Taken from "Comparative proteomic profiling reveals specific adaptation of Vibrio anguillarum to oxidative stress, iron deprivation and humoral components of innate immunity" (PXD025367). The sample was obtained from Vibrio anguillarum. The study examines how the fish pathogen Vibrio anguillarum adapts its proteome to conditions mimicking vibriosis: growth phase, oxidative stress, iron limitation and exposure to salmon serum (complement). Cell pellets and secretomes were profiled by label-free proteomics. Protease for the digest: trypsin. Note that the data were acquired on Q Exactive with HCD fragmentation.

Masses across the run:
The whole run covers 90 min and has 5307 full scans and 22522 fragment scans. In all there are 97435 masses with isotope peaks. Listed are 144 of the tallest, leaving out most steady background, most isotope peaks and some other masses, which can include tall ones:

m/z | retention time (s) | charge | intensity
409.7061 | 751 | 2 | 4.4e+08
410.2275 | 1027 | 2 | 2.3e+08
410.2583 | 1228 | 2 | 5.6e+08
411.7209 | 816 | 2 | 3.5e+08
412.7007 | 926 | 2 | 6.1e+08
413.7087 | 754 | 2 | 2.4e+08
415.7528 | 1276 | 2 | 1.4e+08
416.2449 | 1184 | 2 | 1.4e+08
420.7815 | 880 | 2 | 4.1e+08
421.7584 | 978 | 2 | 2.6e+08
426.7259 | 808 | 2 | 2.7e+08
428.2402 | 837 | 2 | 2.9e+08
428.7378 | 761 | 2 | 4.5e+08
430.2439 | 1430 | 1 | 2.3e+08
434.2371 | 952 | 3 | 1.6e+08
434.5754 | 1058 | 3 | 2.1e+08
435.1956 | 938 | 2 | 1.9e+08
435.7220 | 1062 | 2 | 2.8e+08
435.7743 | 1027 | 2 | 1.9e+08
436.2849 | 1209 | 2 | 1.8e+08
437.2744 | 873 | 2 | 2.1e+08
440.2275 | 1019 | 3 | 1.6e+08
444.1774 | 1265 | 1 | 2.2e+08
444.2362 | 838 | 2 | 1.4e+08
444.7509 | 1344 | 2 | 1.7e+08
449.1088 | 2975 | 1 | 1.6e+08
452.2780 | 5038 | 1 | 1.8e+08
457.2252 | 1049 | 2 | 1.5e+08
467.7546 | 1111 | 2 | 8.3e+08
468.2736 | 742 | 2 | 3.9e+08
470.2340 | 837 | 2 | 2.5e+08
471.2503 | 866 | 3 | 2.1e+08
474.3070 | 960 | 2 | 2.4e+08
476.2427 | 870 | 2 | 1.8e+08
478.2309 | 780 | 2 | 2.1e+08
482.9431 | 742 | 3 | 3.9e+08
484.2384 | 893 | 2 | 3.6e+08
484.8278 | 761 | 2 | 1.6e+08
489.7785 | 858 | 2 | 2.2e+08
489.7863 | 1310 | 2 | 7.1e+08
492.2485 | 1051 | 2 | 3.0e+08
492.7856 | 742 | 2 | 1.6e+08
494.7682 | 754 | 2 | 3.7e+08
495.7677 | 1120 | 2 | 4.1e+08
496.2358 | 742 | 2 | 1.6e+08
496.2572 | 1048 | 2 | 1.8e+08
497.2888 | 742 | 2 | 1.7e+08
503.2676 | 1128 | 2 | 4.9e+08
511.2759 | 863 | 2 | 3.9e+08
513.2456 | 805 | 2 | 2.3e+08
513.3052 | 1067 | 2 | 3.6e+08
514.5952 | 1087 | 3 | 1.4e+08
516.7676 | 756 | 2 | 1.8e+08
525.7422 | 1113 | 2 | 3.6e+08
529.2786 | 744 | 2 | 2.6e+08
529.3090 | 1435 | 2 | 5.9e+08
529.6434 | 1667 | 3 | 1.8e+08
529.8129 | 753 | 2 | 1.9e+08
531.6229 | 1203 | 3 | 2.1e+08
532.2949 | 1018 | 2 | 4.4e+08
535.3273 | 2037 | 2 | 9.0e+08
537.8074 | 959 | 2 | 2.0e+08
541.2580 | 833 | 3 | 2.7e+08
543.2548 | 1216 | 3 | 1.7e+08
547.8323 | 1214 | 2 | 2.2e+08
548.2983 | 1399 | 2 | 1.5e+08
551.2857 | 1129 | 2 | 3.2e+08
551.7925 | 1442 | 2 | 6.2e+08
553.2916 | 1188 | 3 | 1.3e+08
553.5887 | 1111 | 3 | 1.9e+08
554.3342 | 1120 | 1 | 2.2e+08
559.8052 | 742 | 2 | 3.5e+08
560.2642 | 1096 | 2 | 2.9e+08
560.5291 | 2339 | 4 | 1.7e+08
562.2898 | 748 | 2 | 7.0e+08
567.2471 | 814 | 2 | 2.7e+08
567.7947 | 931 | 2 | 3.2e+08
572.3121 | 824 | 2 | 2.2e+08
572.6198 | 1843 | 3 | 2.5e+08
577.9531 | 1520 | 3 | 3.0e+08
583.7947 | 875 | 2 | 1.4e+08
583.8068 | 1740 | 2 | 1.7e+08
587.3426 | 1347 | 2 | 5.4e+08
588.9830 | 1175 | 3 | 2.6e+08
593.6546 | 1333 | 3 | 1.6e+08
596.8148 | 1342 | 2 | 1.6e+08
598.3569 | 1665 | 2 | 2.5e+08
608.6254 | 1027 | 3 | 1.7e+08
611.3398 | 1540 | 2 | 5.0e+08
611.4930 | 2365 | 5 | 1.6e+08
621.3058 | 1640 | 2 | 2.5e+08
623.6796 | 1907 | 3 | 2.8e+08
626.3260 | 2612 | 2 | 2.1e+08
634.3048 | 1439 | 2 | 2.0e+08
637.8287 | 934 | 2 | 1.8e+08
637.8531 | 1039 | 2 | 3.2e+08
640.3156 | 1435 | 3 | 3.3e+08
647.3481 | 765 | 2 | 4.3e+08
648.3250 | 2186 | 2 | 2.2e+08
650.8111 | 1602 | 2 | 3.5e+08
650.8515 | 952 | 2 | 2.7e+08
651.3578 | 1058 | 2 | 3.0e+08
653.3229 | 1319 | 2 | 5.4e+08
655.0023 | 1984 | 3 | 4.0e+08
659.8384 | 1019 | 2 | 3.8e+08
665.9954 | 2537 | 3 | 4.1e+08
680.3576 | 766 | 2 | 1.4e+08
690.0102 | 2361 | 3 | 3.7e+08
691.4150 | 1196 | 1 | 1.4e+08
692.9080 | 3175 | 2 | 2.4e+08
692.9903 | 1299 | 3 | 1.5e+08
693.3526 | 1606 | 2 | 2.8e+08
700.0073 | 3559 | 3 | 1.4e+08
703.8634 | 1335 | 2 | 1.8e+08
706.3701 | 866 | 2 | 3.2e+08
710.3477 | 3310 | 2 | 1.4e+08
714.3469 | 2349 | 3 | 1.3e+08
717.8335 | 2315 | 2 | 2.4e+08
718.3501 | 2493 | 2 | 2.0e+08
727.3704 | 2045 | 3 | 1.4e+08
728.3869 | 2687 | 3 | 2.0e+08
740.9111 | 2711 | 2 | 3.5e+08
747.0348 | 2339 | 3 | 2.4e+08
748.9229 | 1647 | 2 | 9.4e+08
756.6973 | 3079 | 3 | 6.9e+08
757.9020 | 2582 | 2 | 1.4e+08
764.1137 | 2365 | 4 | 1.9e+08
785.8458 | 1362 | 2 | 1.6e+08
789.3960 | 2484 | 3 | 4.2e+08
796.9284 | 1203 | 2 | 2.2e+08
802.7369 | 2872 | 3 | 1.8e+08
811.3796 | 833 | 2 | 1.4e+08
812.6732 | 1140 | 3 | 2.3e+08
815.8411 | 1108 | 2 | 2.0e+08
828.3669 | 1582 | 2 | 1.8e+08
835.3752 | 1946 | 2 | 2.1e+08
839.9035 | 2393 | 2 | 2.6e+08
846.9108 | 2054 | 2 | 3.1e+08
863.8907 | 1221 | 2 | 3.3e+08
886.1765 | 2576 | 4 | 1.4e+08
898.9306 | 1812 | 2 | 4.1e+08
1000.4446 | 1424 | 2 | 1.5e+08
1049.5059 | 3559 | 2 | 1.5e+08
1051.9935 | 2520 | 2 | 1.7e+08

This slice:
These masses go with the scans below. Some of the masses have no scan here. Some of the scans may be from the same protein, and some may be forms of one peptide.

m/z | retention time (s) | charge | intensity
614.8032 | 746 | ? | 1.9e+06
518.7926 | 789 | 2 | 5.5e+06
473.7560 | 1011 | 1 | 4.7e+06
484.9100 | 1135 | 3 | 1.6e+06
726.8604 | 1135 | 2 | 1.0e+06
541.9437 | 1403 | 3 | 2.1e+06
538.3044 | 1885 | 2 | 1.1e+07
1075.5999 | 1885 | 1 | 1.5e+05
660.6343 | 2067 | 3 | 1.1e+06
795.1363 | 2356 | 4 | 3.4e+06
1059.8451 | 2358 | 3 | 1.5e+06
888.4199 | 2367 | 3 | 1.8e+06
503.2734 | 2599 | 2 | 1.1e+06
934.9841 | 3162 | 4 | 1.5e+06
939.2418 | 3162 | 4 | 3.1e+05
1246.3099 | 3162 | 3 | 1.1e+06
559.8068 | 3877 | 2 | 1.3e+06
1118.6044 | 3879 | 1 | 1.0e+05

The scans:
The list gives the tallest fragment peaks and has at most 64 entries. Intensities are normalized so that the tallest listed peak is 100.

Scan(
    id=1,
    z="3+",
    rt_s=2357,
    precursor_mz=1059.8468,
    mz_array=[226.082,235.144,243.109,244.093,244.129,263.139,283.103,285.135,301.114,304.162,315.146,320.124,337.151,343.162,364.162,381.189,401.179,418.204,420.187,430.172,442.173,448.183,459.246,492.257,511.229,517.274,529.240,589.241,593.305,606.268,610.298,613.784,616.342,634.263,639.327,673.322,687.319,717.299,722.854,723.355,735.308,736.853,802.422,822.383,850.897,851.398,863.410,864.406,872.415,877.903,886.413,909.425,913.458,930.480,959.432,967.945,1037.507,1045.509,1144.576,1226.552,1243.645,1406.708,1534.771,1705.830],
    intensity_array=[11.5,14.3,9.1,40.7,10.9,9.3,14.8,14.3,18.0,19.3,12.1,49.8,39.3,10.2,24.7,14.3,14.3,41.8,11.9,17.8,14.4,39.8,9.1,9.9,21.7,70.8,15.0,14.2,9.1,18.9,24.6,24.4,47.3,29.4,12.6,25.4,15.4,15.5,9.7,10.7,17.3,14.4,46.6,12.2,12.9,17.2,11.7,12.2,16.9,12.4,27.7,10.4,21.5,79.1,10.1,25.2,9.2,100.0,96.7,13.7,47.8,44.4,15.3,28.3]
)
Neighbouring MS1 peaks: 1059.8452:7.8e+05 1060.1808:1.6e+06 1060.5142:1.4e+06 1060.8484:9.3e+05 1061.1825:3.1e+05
Peptide candidates:
1. FGDQWTKPEHFVGNGAYVVDQWVVNER (confident)
Peak assignments: {"304.162": "y2 +ER", "418.204": "y3 +N", "517.274": "y4 +V", "616.342": "y5 +V", "802.422": "y6 +W", "930.480": "y7 +Q", "1045.509": "y8 +D", "1144.576": "y9 +V", "1243.645": "y10 +V", "1406.708": "y11 +Y", "1534.771": "y13 +GA", "1705.830": "y15 +GN", "320.124": "b3 +FGD", "448.183": "b4 +Q", "634.263": "b5 +W", "735.308": "b6 +T", "863.410": "b7 +K", "1226.552": "b10 +PEH", "613.784": "b10 2+", "687.319": "b11 2+ +F", "736.853": "b12 2+ +V", "822.383": "b14 2+ +GN", "850.897": "b15 2+ +G", "886.413": "b16 2+ +A", "967.945": "b17 2+ +Y", "401.179": "y3-NH3", "913.458": "y7-NH3", "430.172": "b4-H2O", "717.299": "b6-H2O", "877.903": "b16-NH3 2+", "959.432": "b17-NH3 2+", "420.187": "a4", "606.268": "a5", "235.144": "int YV-CO", "243.109": "int NGA", "244.093": "int DQ", "263.139": "int YV", "285.135": "int HF", "301.114": "int GDQ", "315.146": "int QW", "343.162": "int VDQ", "364.162": "int PEH", "492.257": "int KPEH", "511.229": "int PEHF", "529.240": "int VDQW", "610.298": "int PEHFV", "851.398": "b15 2+ isotope", "864.406": "b7 isotope"}

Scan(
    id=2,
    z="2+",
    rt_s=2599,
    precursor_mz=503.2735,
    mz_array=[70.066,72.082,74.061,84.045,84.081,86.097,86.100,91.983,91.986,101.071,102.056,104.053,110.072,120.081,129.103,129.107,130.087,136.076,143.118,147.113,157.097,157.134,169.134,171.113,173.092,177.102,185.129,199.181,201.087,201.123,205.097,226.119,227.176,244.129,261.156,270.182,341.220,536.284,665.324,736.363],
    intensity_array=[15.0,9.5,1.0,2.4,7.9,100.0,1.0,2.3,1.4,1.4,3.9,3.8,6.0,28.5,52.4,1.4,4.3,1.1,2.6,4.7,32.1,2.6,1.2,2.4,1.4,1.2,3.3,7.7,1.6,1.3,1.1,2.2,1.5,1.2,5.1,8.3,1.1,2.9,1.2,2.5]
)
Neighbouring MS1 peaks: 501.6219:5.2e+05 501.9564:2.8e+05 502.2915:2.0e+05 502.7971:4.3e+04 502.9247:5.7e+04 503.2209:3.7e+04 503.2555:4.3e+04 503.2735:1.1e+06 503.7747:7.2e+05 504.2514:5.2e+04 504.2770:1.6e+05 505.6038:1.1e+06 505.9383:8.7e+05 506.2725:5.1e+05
Peptide candidates:
1. (+43.01)-LLAEAGFNK (probable)
Peak assignments: {"147.113": "y1 +K", "261.156": "y2 +N", "536.284": "y5 +AGF", "665.324": "y6 +E", "736.363": "y7 +A", "157.097": "b1 +(+43.01)-L", "270.182": "b2 +L", "341.220": "b3 +A", "130.087": "y1-NH3", "244.129": "y2-NH3", "129.103": "a1", "157.134": "int LA-CO", "173.092": "int AE-CO", "177.102": "int GF-CO", "185.129": "int LA", "201.087": "int AE", "205.097": "int GF", "84.045": "E-H2O immonium", "84.081": "K-NH3 immonium", "86.097": "L/I immonium", "102.056": "E immonium", "120.081": "F immonium"}

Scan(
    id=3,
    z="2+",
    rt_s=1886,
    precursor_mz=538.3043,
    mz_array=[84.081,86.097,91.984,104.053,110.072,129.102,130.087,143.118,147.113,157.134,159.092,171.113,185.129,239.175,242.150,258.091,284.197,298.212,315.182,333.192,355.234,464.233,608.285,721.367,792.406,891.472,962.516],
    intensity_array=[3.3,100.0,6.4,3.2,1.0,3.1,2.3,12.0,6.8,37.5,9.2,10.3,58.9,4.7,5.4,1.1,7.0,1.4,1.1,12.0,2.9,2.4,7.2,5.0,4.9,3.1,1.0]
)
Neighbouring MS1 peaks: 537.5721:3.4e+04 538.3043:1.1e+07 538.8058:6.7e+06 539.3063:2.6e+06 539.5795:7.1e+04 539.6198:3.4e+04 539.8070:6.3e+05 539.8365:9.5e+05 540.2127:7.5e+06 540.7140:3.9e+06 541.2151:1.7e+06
Peptide candidates:
1. IAVALGSMWK (confident)
Peak assignments: {"147.113": "y1 +K", "333.192": "y2 +W", "464.233": "y3 +M", "608.285": "y5 +GS", "721.367": "y6 +L", "792.406": "y7 +A", "891.472": "y8 +V", "962.516": "y9 +A", "185.129": "b2 +IA", "284.197": "b3 +V", "355.234": "b4 +A", "129.102": "y1-H2O", "130.087": "y1-NH3", "315.182": "y2-H2O", "157.134": "a2", "143.118": "int AV-CO", "171.113": "int AV", "242.150": "int AVA", "84.081": "K-NH3 immonium", "86.097": "L/I immonium", "104.053": "M immonium", "159.092": "W immonium"}

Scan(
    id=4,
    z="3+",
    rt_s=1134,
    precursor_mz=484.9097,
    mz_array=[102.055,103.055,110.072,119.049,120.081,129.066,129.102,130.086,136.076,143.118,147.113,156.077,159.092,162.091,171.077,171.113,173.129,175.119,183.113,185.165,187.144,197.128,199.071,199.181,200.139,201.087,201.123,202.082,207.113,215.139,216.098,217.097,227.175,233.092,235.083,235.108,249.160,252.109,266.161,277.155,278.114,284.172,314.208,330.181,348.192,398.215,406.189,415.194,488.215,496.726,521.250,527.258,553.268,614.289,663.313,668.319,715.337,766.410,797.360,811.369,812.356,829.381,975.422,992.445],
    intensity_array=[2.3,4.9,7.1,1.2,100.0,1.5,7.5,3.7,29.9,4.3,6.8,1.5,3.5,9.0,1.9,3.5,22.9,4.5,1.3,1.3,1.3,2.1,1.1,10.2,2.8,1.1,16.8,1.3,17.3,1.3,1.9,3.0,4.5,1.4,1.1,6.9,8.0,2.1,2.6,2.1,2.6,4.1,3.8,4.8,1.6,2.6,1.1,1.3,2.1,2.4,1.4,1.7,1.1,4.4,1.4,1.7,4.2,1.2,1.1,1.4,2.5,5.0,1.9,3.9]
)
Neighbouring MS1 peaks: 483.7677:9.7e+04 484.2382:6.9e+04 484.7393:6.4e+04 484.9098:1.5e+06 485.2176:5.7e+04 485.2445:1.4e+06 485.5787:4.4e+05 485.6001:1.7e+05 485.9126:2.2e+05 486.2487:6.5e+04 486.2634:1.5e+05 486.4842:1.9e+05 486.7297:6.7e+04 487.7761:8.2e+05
Peptide candidates:
1. FSLLYNTSENHK (confident)
Peak assignments: {"147.113": "y1 +K", "284.172": "y2 +H", "398.215": "y3 +N", "527.258": "y4 +E", "614.289": "y5 +S", "715.337": "y6 +T", "829.381": "y7 +N", "415.194": "y7 2+", "992.445": "y8 +Y", "496.726": "y8 2+", "553.268": "y9 2+ +L", "235.108": "b2 +FS", "348.192": "b3 +L", "129.102": "y1-H2O", "130.086": "y1-NH3", "266.161": "y2-H2O", "811.369": "y7-H2O", "812.356": "y7-NH3", "406.189": "y7-H2O 2+", "975.422": "y8-NH3", "488.215": "y8-NH3 2+", "217.097": "b2-H2O", "330.181": "b3-H2O", "207.113": "a2", "173.129": "int SL-CO", "183.113": "int SL-H2O", "199.181": "int LL-CO", "201.123": "int SL", "216.098": "int NT", "227.175": "int LL", "249.160": "int LY-CO", "252.109": "int NH", "277.155": "int LY", "278.114": "int YN", "314.208": "int SLL", "102.055": "E immonium", "110.072": "H immonium", "120.081": "F immonium", "136.076": "Y immonium"}

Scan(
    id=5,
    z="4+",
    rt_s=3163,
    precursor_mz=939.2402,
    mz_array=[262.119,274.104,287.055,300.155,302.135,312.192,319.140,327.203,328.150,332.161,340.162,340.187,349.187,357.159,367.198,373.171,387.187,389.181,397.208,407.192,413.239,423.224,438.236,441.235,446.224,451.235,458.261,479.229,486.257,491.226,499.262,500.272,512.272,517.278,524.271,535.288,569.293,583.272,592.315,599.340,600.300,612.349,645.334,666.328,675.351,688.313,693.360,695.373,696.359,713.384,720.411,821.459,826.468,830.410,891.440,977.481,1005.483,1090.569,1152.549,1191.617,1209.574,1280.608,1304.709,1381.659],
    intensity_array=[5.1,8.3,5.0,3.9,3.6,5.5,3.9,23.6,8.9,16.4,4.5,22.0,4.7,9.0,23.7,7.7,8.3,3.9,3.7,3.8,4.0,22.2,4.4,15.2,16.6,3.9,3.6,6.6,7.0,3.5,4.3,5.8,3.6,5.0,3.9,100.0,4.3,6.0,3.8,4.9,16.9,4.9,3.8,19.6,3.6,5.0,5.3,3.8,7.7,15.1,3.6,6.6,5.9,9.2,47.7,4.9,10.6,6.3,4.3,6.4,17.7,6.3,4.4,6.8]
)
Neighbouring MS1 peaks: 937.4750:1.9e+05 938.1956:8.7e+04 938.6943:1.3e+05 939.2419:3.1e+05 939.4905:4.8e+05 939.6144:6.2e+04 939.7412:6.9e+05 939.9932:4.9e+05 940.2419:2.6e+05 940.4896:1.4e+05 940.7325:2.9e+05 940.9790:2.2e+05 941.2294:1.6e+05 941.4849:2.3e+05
Peptide candidates:
1. NIVSDAILGQGQKP(+15.99)AYFLTPEITAGFNPQMPAYGK with an M+1 precursor (possible)
2. NIVSDAILGQGQKPAYFLTP(+15.99)EITAGFNPQMPAYGK with an M+1 precursor (possible)
The site of the modification is ambiguous.
Peak assignments under the best match: {"367.198": "y3 +YGK", "438.236": "y4 +A", "535.288": "y5 +P", "666.328": "y6 +M", "891.440": "y8 +PQ", "446.224": "y8 2+", "1005.483": "y9 +N", "1152.549": "y10 +F", "1209.574": "y11 +G", "1280.608": "y12 +A", "1381.659": "y13 +T", "327.203": "b3 +NIV", "600.300": "b6 +SDA", "713.384": "b7 +I", "826.468": "b8 +L", "349.187": "y3-H2O", "389.181": "y7-NH3 2+", "397.208": "b4-NH3", "583.272": "b6-NH3", "695.373": "b7-H2O", "696.359": "b7-NH3", "262.119": "int FN", "274.104": "int SDA", "300.155": "int DAI", "302.135": "int VSD", "312.192": "int LTP", "319.140": "int GFN", "328.150": "int TPE", "332.161": "int PAY", "340.162": "int NPQ", "340.187": "int PEI", "357.159": "int PQM", "373.171": "int VSDA", "387.187": "int SDAI", "413.239": "int DAIL", "441.235": "int LTPE", "512.272": "int PEITA", "569.293": "int PEITAG", "688.313": "int PQMPAY"}

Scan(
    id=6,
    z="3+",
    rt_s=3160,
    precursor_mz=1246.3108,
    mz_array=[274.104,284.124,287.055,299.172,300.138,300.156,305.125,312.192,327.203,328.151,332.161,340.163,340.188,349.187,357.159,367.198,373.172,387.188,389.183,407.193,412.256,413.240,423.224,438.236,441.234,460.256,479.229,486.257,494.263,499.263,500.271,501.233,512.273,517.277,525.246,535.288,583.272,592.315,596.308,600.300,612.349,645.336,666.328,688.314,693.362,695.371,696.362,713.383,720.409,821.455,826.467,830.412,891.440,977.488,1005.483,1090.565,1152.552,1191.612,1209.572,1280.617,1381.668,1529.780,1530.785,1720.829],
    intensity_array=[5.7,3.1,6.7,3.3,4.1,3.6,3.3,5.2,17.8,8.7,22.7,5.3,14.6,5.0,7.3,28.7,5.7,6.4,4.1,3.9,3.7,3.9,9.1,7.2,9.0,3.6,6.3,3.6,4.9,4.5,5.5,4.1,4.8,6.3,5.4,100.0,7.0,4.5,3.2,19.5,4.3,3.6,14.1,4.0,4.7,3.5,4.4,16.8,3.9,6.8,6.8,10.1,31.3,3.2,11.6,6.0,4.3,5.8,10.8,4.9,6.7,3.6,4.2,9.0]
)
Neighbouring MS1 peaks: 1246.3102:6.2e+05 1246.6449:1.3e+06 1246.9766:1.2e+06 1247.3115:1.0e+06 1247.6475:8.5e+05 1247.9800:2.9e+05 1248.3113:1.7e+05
Peptide candidates:
1. NIVSDAILGQGQKPAYFLTPEITAGFNPQMPAYGK (probable)
Peak assignments: {"367.198": "y3 +YGK", "438.236": "y4 +A", "535.288": "y5 +P", "666.328": "y6 +M", "891.440": "y8 +PQ", "1005.483": "y9 +N", "1152.552": "y10 +F", "1209.572": "y11 +G", "1280.617": "y12 +A", "1381.668": "y13 +T", "1720.829": "y16 +PEI", "327.203": "b3 +NIV", "600.300": "b6 +SDA", "713.383": "b7 +I", "826.467": "b8 +L", "349.187": "y3-H2O", "389.183": "y7-NH3 2+", "583.272": "b6-NH3", "695.371": "b7-H2O", "696.362": "b7-NH3", "274.104": "int SDA", "299.172": "int LGQ", "300.138": "int MPA", "300.156": "int DAI", "312.192": "int LTP", "328.151": "int TPE", "332.161": "int PAY", "340.163": "int NPQ", "340.188": "int PEI", "357.159": "int PQM", "373.172": "int VSDA", "387.188": "int SDAI", "412.256": "int ILGQ", "413.240": "int DAIL", "441.234": "int LTPE", "460.256": "int KPAY", "479.229": "int PAYF", "512.273": "int PEITA", "525.246": "int PQMPA", "592.315": "int PAYFL", "688.314": "int PQMPAY", "693.362": "int PAYFLT"}

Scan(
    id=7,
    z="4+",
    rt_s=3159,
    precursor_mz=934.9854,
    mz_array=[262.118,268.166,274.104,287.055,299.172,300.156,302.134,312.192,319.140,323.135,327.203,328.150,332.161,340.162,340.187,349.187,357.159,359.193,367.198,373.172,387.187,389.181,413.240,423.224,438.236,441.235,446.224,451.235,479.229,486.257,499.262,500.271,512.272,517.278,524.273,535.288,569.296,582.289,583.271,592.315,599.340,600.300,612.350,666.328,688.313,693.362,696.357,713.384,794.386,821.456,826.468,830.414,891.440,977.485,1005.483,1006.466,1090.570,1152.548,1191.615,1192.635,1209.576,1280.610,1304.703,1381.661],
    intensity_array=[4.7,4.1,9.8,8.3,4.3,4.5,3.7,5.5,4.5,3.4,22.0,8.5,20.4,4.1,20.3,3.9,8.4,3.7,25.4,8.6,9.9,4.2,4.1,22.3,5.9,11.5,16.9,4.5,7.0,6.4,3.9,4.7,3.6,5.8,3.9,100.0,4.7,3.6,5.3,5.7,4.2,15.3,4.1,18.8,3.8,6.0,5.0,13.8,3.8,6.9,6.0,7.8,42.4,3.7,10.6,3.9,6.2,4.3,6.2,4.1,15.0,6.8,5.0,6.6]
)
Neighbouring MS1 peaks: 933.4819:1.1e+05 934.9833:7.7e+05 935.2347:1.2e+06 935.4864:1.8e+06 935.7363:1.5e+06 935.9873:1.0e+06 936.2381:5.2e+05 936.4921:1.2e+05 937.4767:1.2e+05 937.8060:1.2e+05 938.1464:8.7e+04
Same neutral mass as scan 6, in a different charge state and at about the same time. Recurring here: scan 6's y5, y6, y8, y9, y10, y11, y12 and y13.
Peptide candidates:
1. NIVSDAILGQGQKPAYFLTPEITAGFNPQMPAYGK (probable)
Peak assignments: {"367.198": "y3 +YGK", "438.236": "y4 +A", "535.288": "y5 +P", "666.328": "y6 +M", "794.386": "y7 +Q", "891.440": "y8 +P", "446.224": "y8 2+", "1005.483": "y9 +N", "1152.548": "y10 +F", "1209.576": "y11 +G", "1280.610": "y12 +A", "1381.661": "y13 +T", "327.203": "b3 +NIV", "600.300": "b6 +SDA", "713.384": "b7 +I", "826.468": "b8 +L", "349.187": "y3-H2O", "389.181": "y7-NH3 2+", "582.289": "b6-H2O", "583.271": "b6-NH3", "696.357": "b7-NH3", "262.118": "int FN", "274.104": "int SDA", "299.172": "int LGQ", "300.156": "int DAI", "302.134": "int VSD", "312.192": "int LTP", "319.140": "int GFN", "328.150": "int TPE", "332.161": "int PAY", "340.162": "int NPQ", "340.187": "int PEI", "357.159": "int PQM", "373.172": "int VSDA", "387.187": "int SDAI", "413.240": "int DAIL", "441.235": "int LTPE", "479.229": "int PAYF", "512.272": "int PEITA", "569.296": "int PEITAG", "592.315": "int PAYFL", "688.313": "int PQMPAY", "693.362": "int PAYFLT"}

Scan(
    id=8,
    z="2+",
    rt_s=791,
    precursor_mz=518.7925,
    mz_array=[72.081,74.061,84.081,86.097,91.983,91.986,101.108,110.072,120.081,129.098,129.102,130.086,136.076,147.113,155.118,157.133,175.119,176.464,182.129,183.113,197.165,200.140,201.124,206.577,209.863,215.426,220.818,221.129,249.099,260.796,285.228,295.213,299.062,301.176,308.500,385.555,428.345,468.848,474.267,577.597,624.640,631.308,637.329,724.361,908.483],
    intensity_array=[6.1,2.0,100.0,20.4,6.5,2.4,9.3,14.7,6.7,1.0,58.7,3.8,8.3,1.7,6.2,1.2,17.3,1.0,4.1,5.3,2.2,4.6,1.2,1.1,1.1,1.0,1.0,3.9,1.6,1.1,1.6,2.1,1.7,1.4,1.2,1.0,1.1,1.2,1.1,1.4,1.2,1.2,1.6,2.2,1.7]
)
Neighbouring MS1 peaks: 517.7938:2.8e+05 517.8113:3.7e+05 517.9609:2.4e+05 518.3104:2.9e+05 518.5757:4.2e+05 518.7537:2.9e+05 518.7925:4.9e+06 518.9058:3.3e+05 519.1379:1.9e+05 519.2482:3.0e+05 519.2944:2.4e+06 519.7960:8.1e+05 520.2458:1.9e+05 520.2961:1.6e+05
Peptide candidates:
1. KAISYAIDR (likely)
2. KALSYAIDR (unlikely)
The I/L forms fit the peaks equally well.
Peak assignments under the best match: {"175.119": "y1 +R", "474.267": "y4 +AID", "637.329": "y5 +Y", "724.361": "y6 +S", "908.483": "y8 +AI", "200.140": "b2 +KA", "182.129": "b2-H2O", "183.113": "b2-NH3", "295.213": "b3-H2O", "101.108": "a1", "285.228": "a3", "84.081": "K-NH3 immonium", "86.097": "L/I immonium", "136.076": "Y immonium"}

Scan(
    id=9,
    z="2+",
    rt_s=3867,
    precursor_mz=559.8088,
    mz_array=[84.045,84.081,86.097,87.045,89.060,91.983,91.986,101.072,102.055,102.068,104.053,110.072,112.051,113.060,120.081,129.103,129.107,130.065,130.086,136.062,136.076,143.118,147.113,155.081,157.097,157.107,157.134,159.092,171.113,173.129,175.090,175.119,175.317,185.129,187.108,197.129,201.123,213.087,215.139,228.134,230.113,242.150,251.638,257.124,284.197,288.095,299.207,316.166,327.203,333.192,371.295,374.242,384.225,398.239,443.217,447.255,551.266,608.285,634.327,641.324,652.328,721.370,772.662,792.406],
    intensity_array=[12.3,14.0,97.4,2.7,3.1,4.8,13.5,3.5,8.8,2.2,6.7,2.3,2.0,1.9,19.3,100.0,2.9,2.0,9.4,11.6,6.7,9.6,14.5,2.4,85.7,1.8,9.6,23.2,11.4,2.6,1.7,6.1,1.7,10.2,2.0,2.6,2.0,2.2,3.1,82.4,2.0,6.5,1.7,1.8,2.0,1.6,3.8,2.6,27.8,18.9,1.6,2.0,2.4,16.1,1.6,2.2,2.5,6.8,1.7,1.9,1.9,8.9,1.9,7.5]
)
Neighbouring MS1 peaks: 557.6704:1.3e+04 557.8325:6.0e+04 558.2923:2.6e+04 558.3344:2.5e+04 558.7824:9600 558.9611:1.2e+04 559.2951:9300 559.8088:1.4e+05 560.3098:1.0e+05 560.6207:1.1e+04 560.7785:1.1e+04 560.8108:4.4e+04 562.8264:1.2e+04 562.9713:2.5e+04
Relative to scan 3, the neutral mass is about 43.01 Da heavier. Shared peaks include that scan's y1, y2, y5, y6 and y7. Moved by the same mass: that scan's b2 to 228.134, b3 to 327.203, b4 to 398.239.
Peptide candidates:
1. (+43.01)-IAVALGSMWK (probable)
Peak assignments: {"147.113": "y1 +K", "333.192": "y2 +W", "551.266": "y4 +SM", "608.285": "y5 +G", "721.370": "y6 +L", "792.406": "y7 +A", "157.097": "b1 +(+43.01)-I", "228.134": "b2 +A", "327.203": "b3 +V", "398.239": "b4 +A", "130.086": "y1-NH3", "316.166": "y2-NH3", "129.103": "a1", "299.207": "a3", "143.118": "int AV-CO", "157.134": "int AL-CO", "171.113": "int AV", "185.129": "int AL", "242.150": "int AVA", "284.197": "int VAL", "84.081": "K-NH3 immonium", "86.097": "L/I immonium", "104.053": "M immonium", "159.092": "W immonium"}

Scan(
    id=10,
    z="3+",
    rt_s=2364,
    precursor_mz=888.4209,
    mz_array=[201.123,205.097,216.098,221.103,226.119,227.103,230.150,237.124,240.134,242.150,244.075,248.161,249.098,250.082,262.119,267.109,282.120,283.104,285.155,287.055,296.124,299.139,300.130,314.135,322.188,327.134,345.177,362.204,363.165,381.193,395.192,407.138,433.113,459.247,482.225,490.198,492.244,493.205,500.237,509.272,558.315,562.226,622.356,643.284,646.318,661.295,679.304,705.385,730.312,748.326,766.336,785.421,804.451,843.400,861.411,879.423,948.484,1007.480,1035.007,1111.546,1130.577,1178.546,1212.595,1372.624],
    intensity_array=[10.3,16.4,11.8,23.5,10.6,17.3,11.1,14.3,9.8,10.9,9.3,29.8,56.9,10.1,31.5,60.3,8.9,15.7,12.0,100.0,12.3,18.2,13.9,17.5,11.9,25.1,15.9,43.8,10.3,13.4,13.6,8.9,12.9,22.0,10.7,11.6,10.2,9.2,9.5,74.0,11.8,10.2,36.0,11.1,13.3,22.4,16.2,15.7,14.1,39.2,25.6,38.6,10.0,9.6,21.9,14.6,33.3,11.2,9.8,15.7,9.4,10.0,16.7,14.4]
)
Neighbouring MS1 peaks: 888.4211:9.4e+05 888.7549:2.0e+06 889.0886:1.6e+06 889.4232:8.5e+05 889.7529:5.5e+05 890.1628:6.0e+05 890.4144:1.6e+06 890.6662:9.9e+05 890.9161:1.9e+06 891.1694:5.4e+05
Peptide candidates:
1. EHPESVSIQGNLC(+57.02)TYYYIFNTK (confident)
Peak assignments: {"248.161": "y2 +TK", "362.204": "y3 +N", "509.272": "y4 +F", "622.356": "y5 +I", "785.421": "y6 +Y", "948.484": "y7 +Y", "1111.546": "y8 +Y", "1212.595": "y9 +T", "1372.624": "y10 +C(+57.02)", "267.109": "b2 +EH", "493.205": "b4 +PE", "679.304": "b6 +SV", "766.336": "b7 +S", "879.423": "b8 +I", "1007.480": "b9 +Q", "1178.546": "b11 +GN", "646.318": "b12 2+ +L", "230.150": "y2-H2O", "345.177": "y3-NH3", "492.244": "y4-NH3", "249.098": "b2-H2O", "562.226": "b5-H2O", "661.295": "b6-H2O", "748.326": "b7-H2O", "861.411": "b8-H2O", "201.123": "int SI", "216.098": "int NT", "227.103": "int PE", "242.150": "int IQ", "262.119": "int FN", "285.155": "int GNL", "296.124": "int PES-H2O", "299.139": "int YY-CO", "300.130": "int QGN", "314.135": "int PES", "327.134": "int YY", "363.165": "int FNT", "490.198": "int YYY", "500.237": "int PESVS"}

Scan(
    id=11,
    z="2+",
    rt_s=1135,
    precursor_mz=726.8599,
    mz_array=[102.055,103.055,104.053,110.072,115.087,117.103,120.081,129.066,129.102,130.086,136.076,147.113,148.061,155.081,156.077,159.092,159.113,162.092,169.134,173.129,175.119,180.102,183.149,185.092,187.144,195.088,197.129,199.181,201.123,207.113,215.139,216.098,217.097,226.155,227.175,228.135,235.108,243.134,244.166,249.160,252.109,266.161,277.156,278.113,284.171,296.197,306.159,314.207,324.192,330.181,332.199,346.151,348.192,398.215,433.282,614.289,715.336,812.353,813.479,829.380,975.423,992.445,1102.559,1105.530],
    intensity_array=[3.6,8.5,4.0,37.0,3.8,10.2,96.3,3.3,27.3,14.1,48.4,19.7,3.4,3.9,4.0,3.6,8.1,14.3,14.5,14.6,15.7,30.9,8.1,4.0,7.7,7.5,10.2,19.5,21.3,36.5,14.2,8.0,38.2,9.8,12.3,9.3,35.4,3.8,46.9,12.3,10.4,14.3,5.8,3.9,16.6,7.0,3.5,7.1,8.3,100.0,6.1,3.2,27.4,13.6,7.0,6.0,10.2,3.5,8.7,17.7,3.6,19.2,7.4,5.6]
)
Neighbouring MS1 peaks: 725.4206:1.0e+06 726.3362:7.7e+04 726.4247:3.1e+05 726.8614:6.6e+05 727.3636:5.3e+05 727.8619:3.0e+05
Same neutral mass as scan 4, at another charge and at about the same time. Shared peaks include that scan's b3, y1, y2, y3, y5, y6, y7 and y8.
Peptide candidates:
1. FSLLYNTSENHK (confident)
Peak assignments: {"147.113": "y1 +K", "284.171": "y2 +H", "398.215": "y3 +N", "614.289": "y5 +SE", "715.336": "y6 +T", "829.380": "y7 +N", "992.445": "y8 +Y", "1105.530": "y9 +L", "235.108": "b2 +FS", "348.192": "b3 +L", "129.102": "y1-H2O", "130.086": "y1-NH3", "266.161": "y2-H2O", "812.353": "y7-NH3", "975.423": "y8-NH3", "217.097": "b2-H2O", "330.181": "b3-H2O", "207.113": "a2", "173.129": "int SL-CO", "199.181": "int LL-CO", "201.123": "int SL", "216.098": "int NT", "227.175": "int LL", "249.160": "int LY-CO", "252.109": "int NH", "277.156": "int LY", "278.113": "int YN", "296.197": "int SLL-H2O", "314.207": "int SLL", "102.055": "E immonium", "110.072": "H immonium", "120.081": "F immonium", "136.076": "Y immonium"}

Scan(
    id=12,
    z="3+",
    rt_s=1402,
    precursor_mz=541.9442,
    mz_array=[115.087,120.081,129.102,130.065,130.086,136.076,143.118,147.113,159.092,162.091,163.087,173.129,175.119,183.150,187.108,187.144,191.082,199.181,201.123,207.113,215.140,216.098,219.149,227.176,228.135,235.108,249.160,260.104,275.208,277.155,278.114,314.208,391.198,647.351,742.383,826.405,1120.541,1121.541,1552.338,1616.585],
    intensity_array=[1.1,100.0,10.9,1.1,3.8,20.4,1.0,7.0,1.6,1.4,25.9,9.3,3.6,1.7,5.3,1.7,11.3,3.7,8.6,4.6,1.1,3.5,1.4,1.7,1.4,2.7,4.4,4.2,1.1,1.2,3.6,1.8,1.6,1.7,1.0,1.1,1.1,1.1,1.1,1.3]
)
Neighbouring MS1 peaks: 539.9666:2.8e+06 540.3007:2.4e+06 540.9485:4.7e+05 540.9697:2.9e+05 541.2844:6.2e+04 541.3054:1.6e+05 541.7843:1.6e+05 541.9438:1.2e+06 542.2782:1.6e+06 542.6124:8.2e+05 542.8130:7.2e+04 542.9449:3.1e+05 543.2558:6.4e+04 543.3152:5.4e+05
Peptide candidates:
1. (+43.01)-FSLLYNTSENHKK (probable)
Peak assignments: {"147.113": "y1 +K", "275.208": "y2 +K", "742.383": "y6", "1120.541": "y9 +YNT", "191.082": "b1 +(+43.01)-F", "278.114": "b2 +S", "391.198": "b3 +L", "129.102": "y1-H2O", "130.086": "y1-NH3", "826.405": "y7-NH3", "260.104": "b2-H2O", "163.087": "a1", "173.129": "int SL-CO", "199.181": "int LL-CO", "201.123": "int SL", "216.098": "int NT", "227.176": "int LL", "249.160": "int LY-CO", "277.155": "int LY", "314.208": "int SLL", "120.081": "F immonium", "136.076": "Y immonium", "1121.541": "y9 isotope"}

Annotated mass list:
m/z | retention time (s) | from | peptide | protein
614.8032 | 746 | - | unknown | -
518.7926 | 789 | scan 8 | KAISYAIDR (I or L uncertain) | Oligopeptide ABC transporter substrate-binding protein OppA (A0AAW4ACH6)
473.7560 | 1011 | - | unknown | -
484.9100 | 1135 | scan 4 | FSLLYNTSENHK | Oligopeptide ABC transporter substrate-binding protein OppA (A0AAW4ACH6)
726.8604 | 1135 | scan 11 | FSLLYNTSENHK | Oligopeptide ABC transporter substrate-binding protein OppA (A0AAW4ACH6)
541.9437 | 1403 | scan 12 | (+43.01)-FSLLYNTSENHKK | Oligopeptide ABC transporter substrate-binding protein OppA (A0AAW4ACH6)
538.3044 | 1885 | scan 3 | IAVALGSMWK | Oligopeptide ABC transporter substrate-binding protein OppA (A0AAW4ACH6)
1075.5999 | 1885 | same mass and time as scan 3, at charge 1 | IAVALGSMWK | Oligopeptide ABC transporter substrate-binding protein OppA (A0AAW4ACH6)
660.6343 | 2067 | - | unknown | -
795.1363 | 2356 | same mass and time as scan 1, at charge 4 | FGDQWTKPEHFVGNGAYVVDQWVVNER | Oligopeptide ABC transporter substrate-binding protein OppA (A0AAW4ACH6)
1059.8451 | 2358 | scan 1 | FGDQWTKPEHFVGNGAYVVDQWVVNER | Oligopeptide ABC transporter substrate-binding protein OppA (A0AAW4ACH6)
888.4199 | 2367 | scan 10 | EHPESVSIQGNLC(+57.02)TYYYIFNTK | Oligopeptide ABC transporter substrate-binding protein OppA (A0AAW4ACH6)
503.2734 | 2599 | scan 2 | (+43.01)-LLAEAGFNK | Oligopeptide ABC transporter substrate-binding protein OppA (A0AAW4ACH6)
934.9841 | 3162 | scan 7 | NIVSDAILGQGQKPAYFLTPEITAGFNPQMPAYGK | Oligopeptide ABC transporter substrate-binding protein OppA (A0AAW4ACH6)
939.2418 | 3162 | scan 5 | NIVSDAILGQGQKP(+15.99)AYFLTPEITAGFNPQMPAYGK with an M+1 precursor (site uncertain) | Oligopeptide ABC transporter substrate-binding protein OppA (A0AAW4ACH6)
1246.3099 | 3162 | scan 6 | NIVSDAILGQGQKPAYFLTPEITAGFNPQMPAYGK | Oligopeptide ABC transporter substrate-binding protein OppA (A0AAW4ACH6)
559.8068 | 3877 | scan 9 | (+43.01)-IAVALGSMWK | Oligopeptide ABC transporter substrate-binding protein OppA (A0AAW4ACH6)
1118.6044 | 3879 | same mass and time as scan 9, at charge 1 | (+43.01)-IAVALGSMWK | Oligopeptide ABC transporter substrate-binding protein OppA (A0AAW4ACH6)

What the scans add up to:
- Scans 1, 2, 3, 4, 5, 6, 7, 8, 9, 10, 11 and 12: 8 peptides of Oligopeptide ABC transporter substrate-binding protein OppA (EAY07_03510, A0AAW4ACH6). These scans cover residues 213-239, 296-317, 328-371, 384-392 and 398-420 of its 554 residues.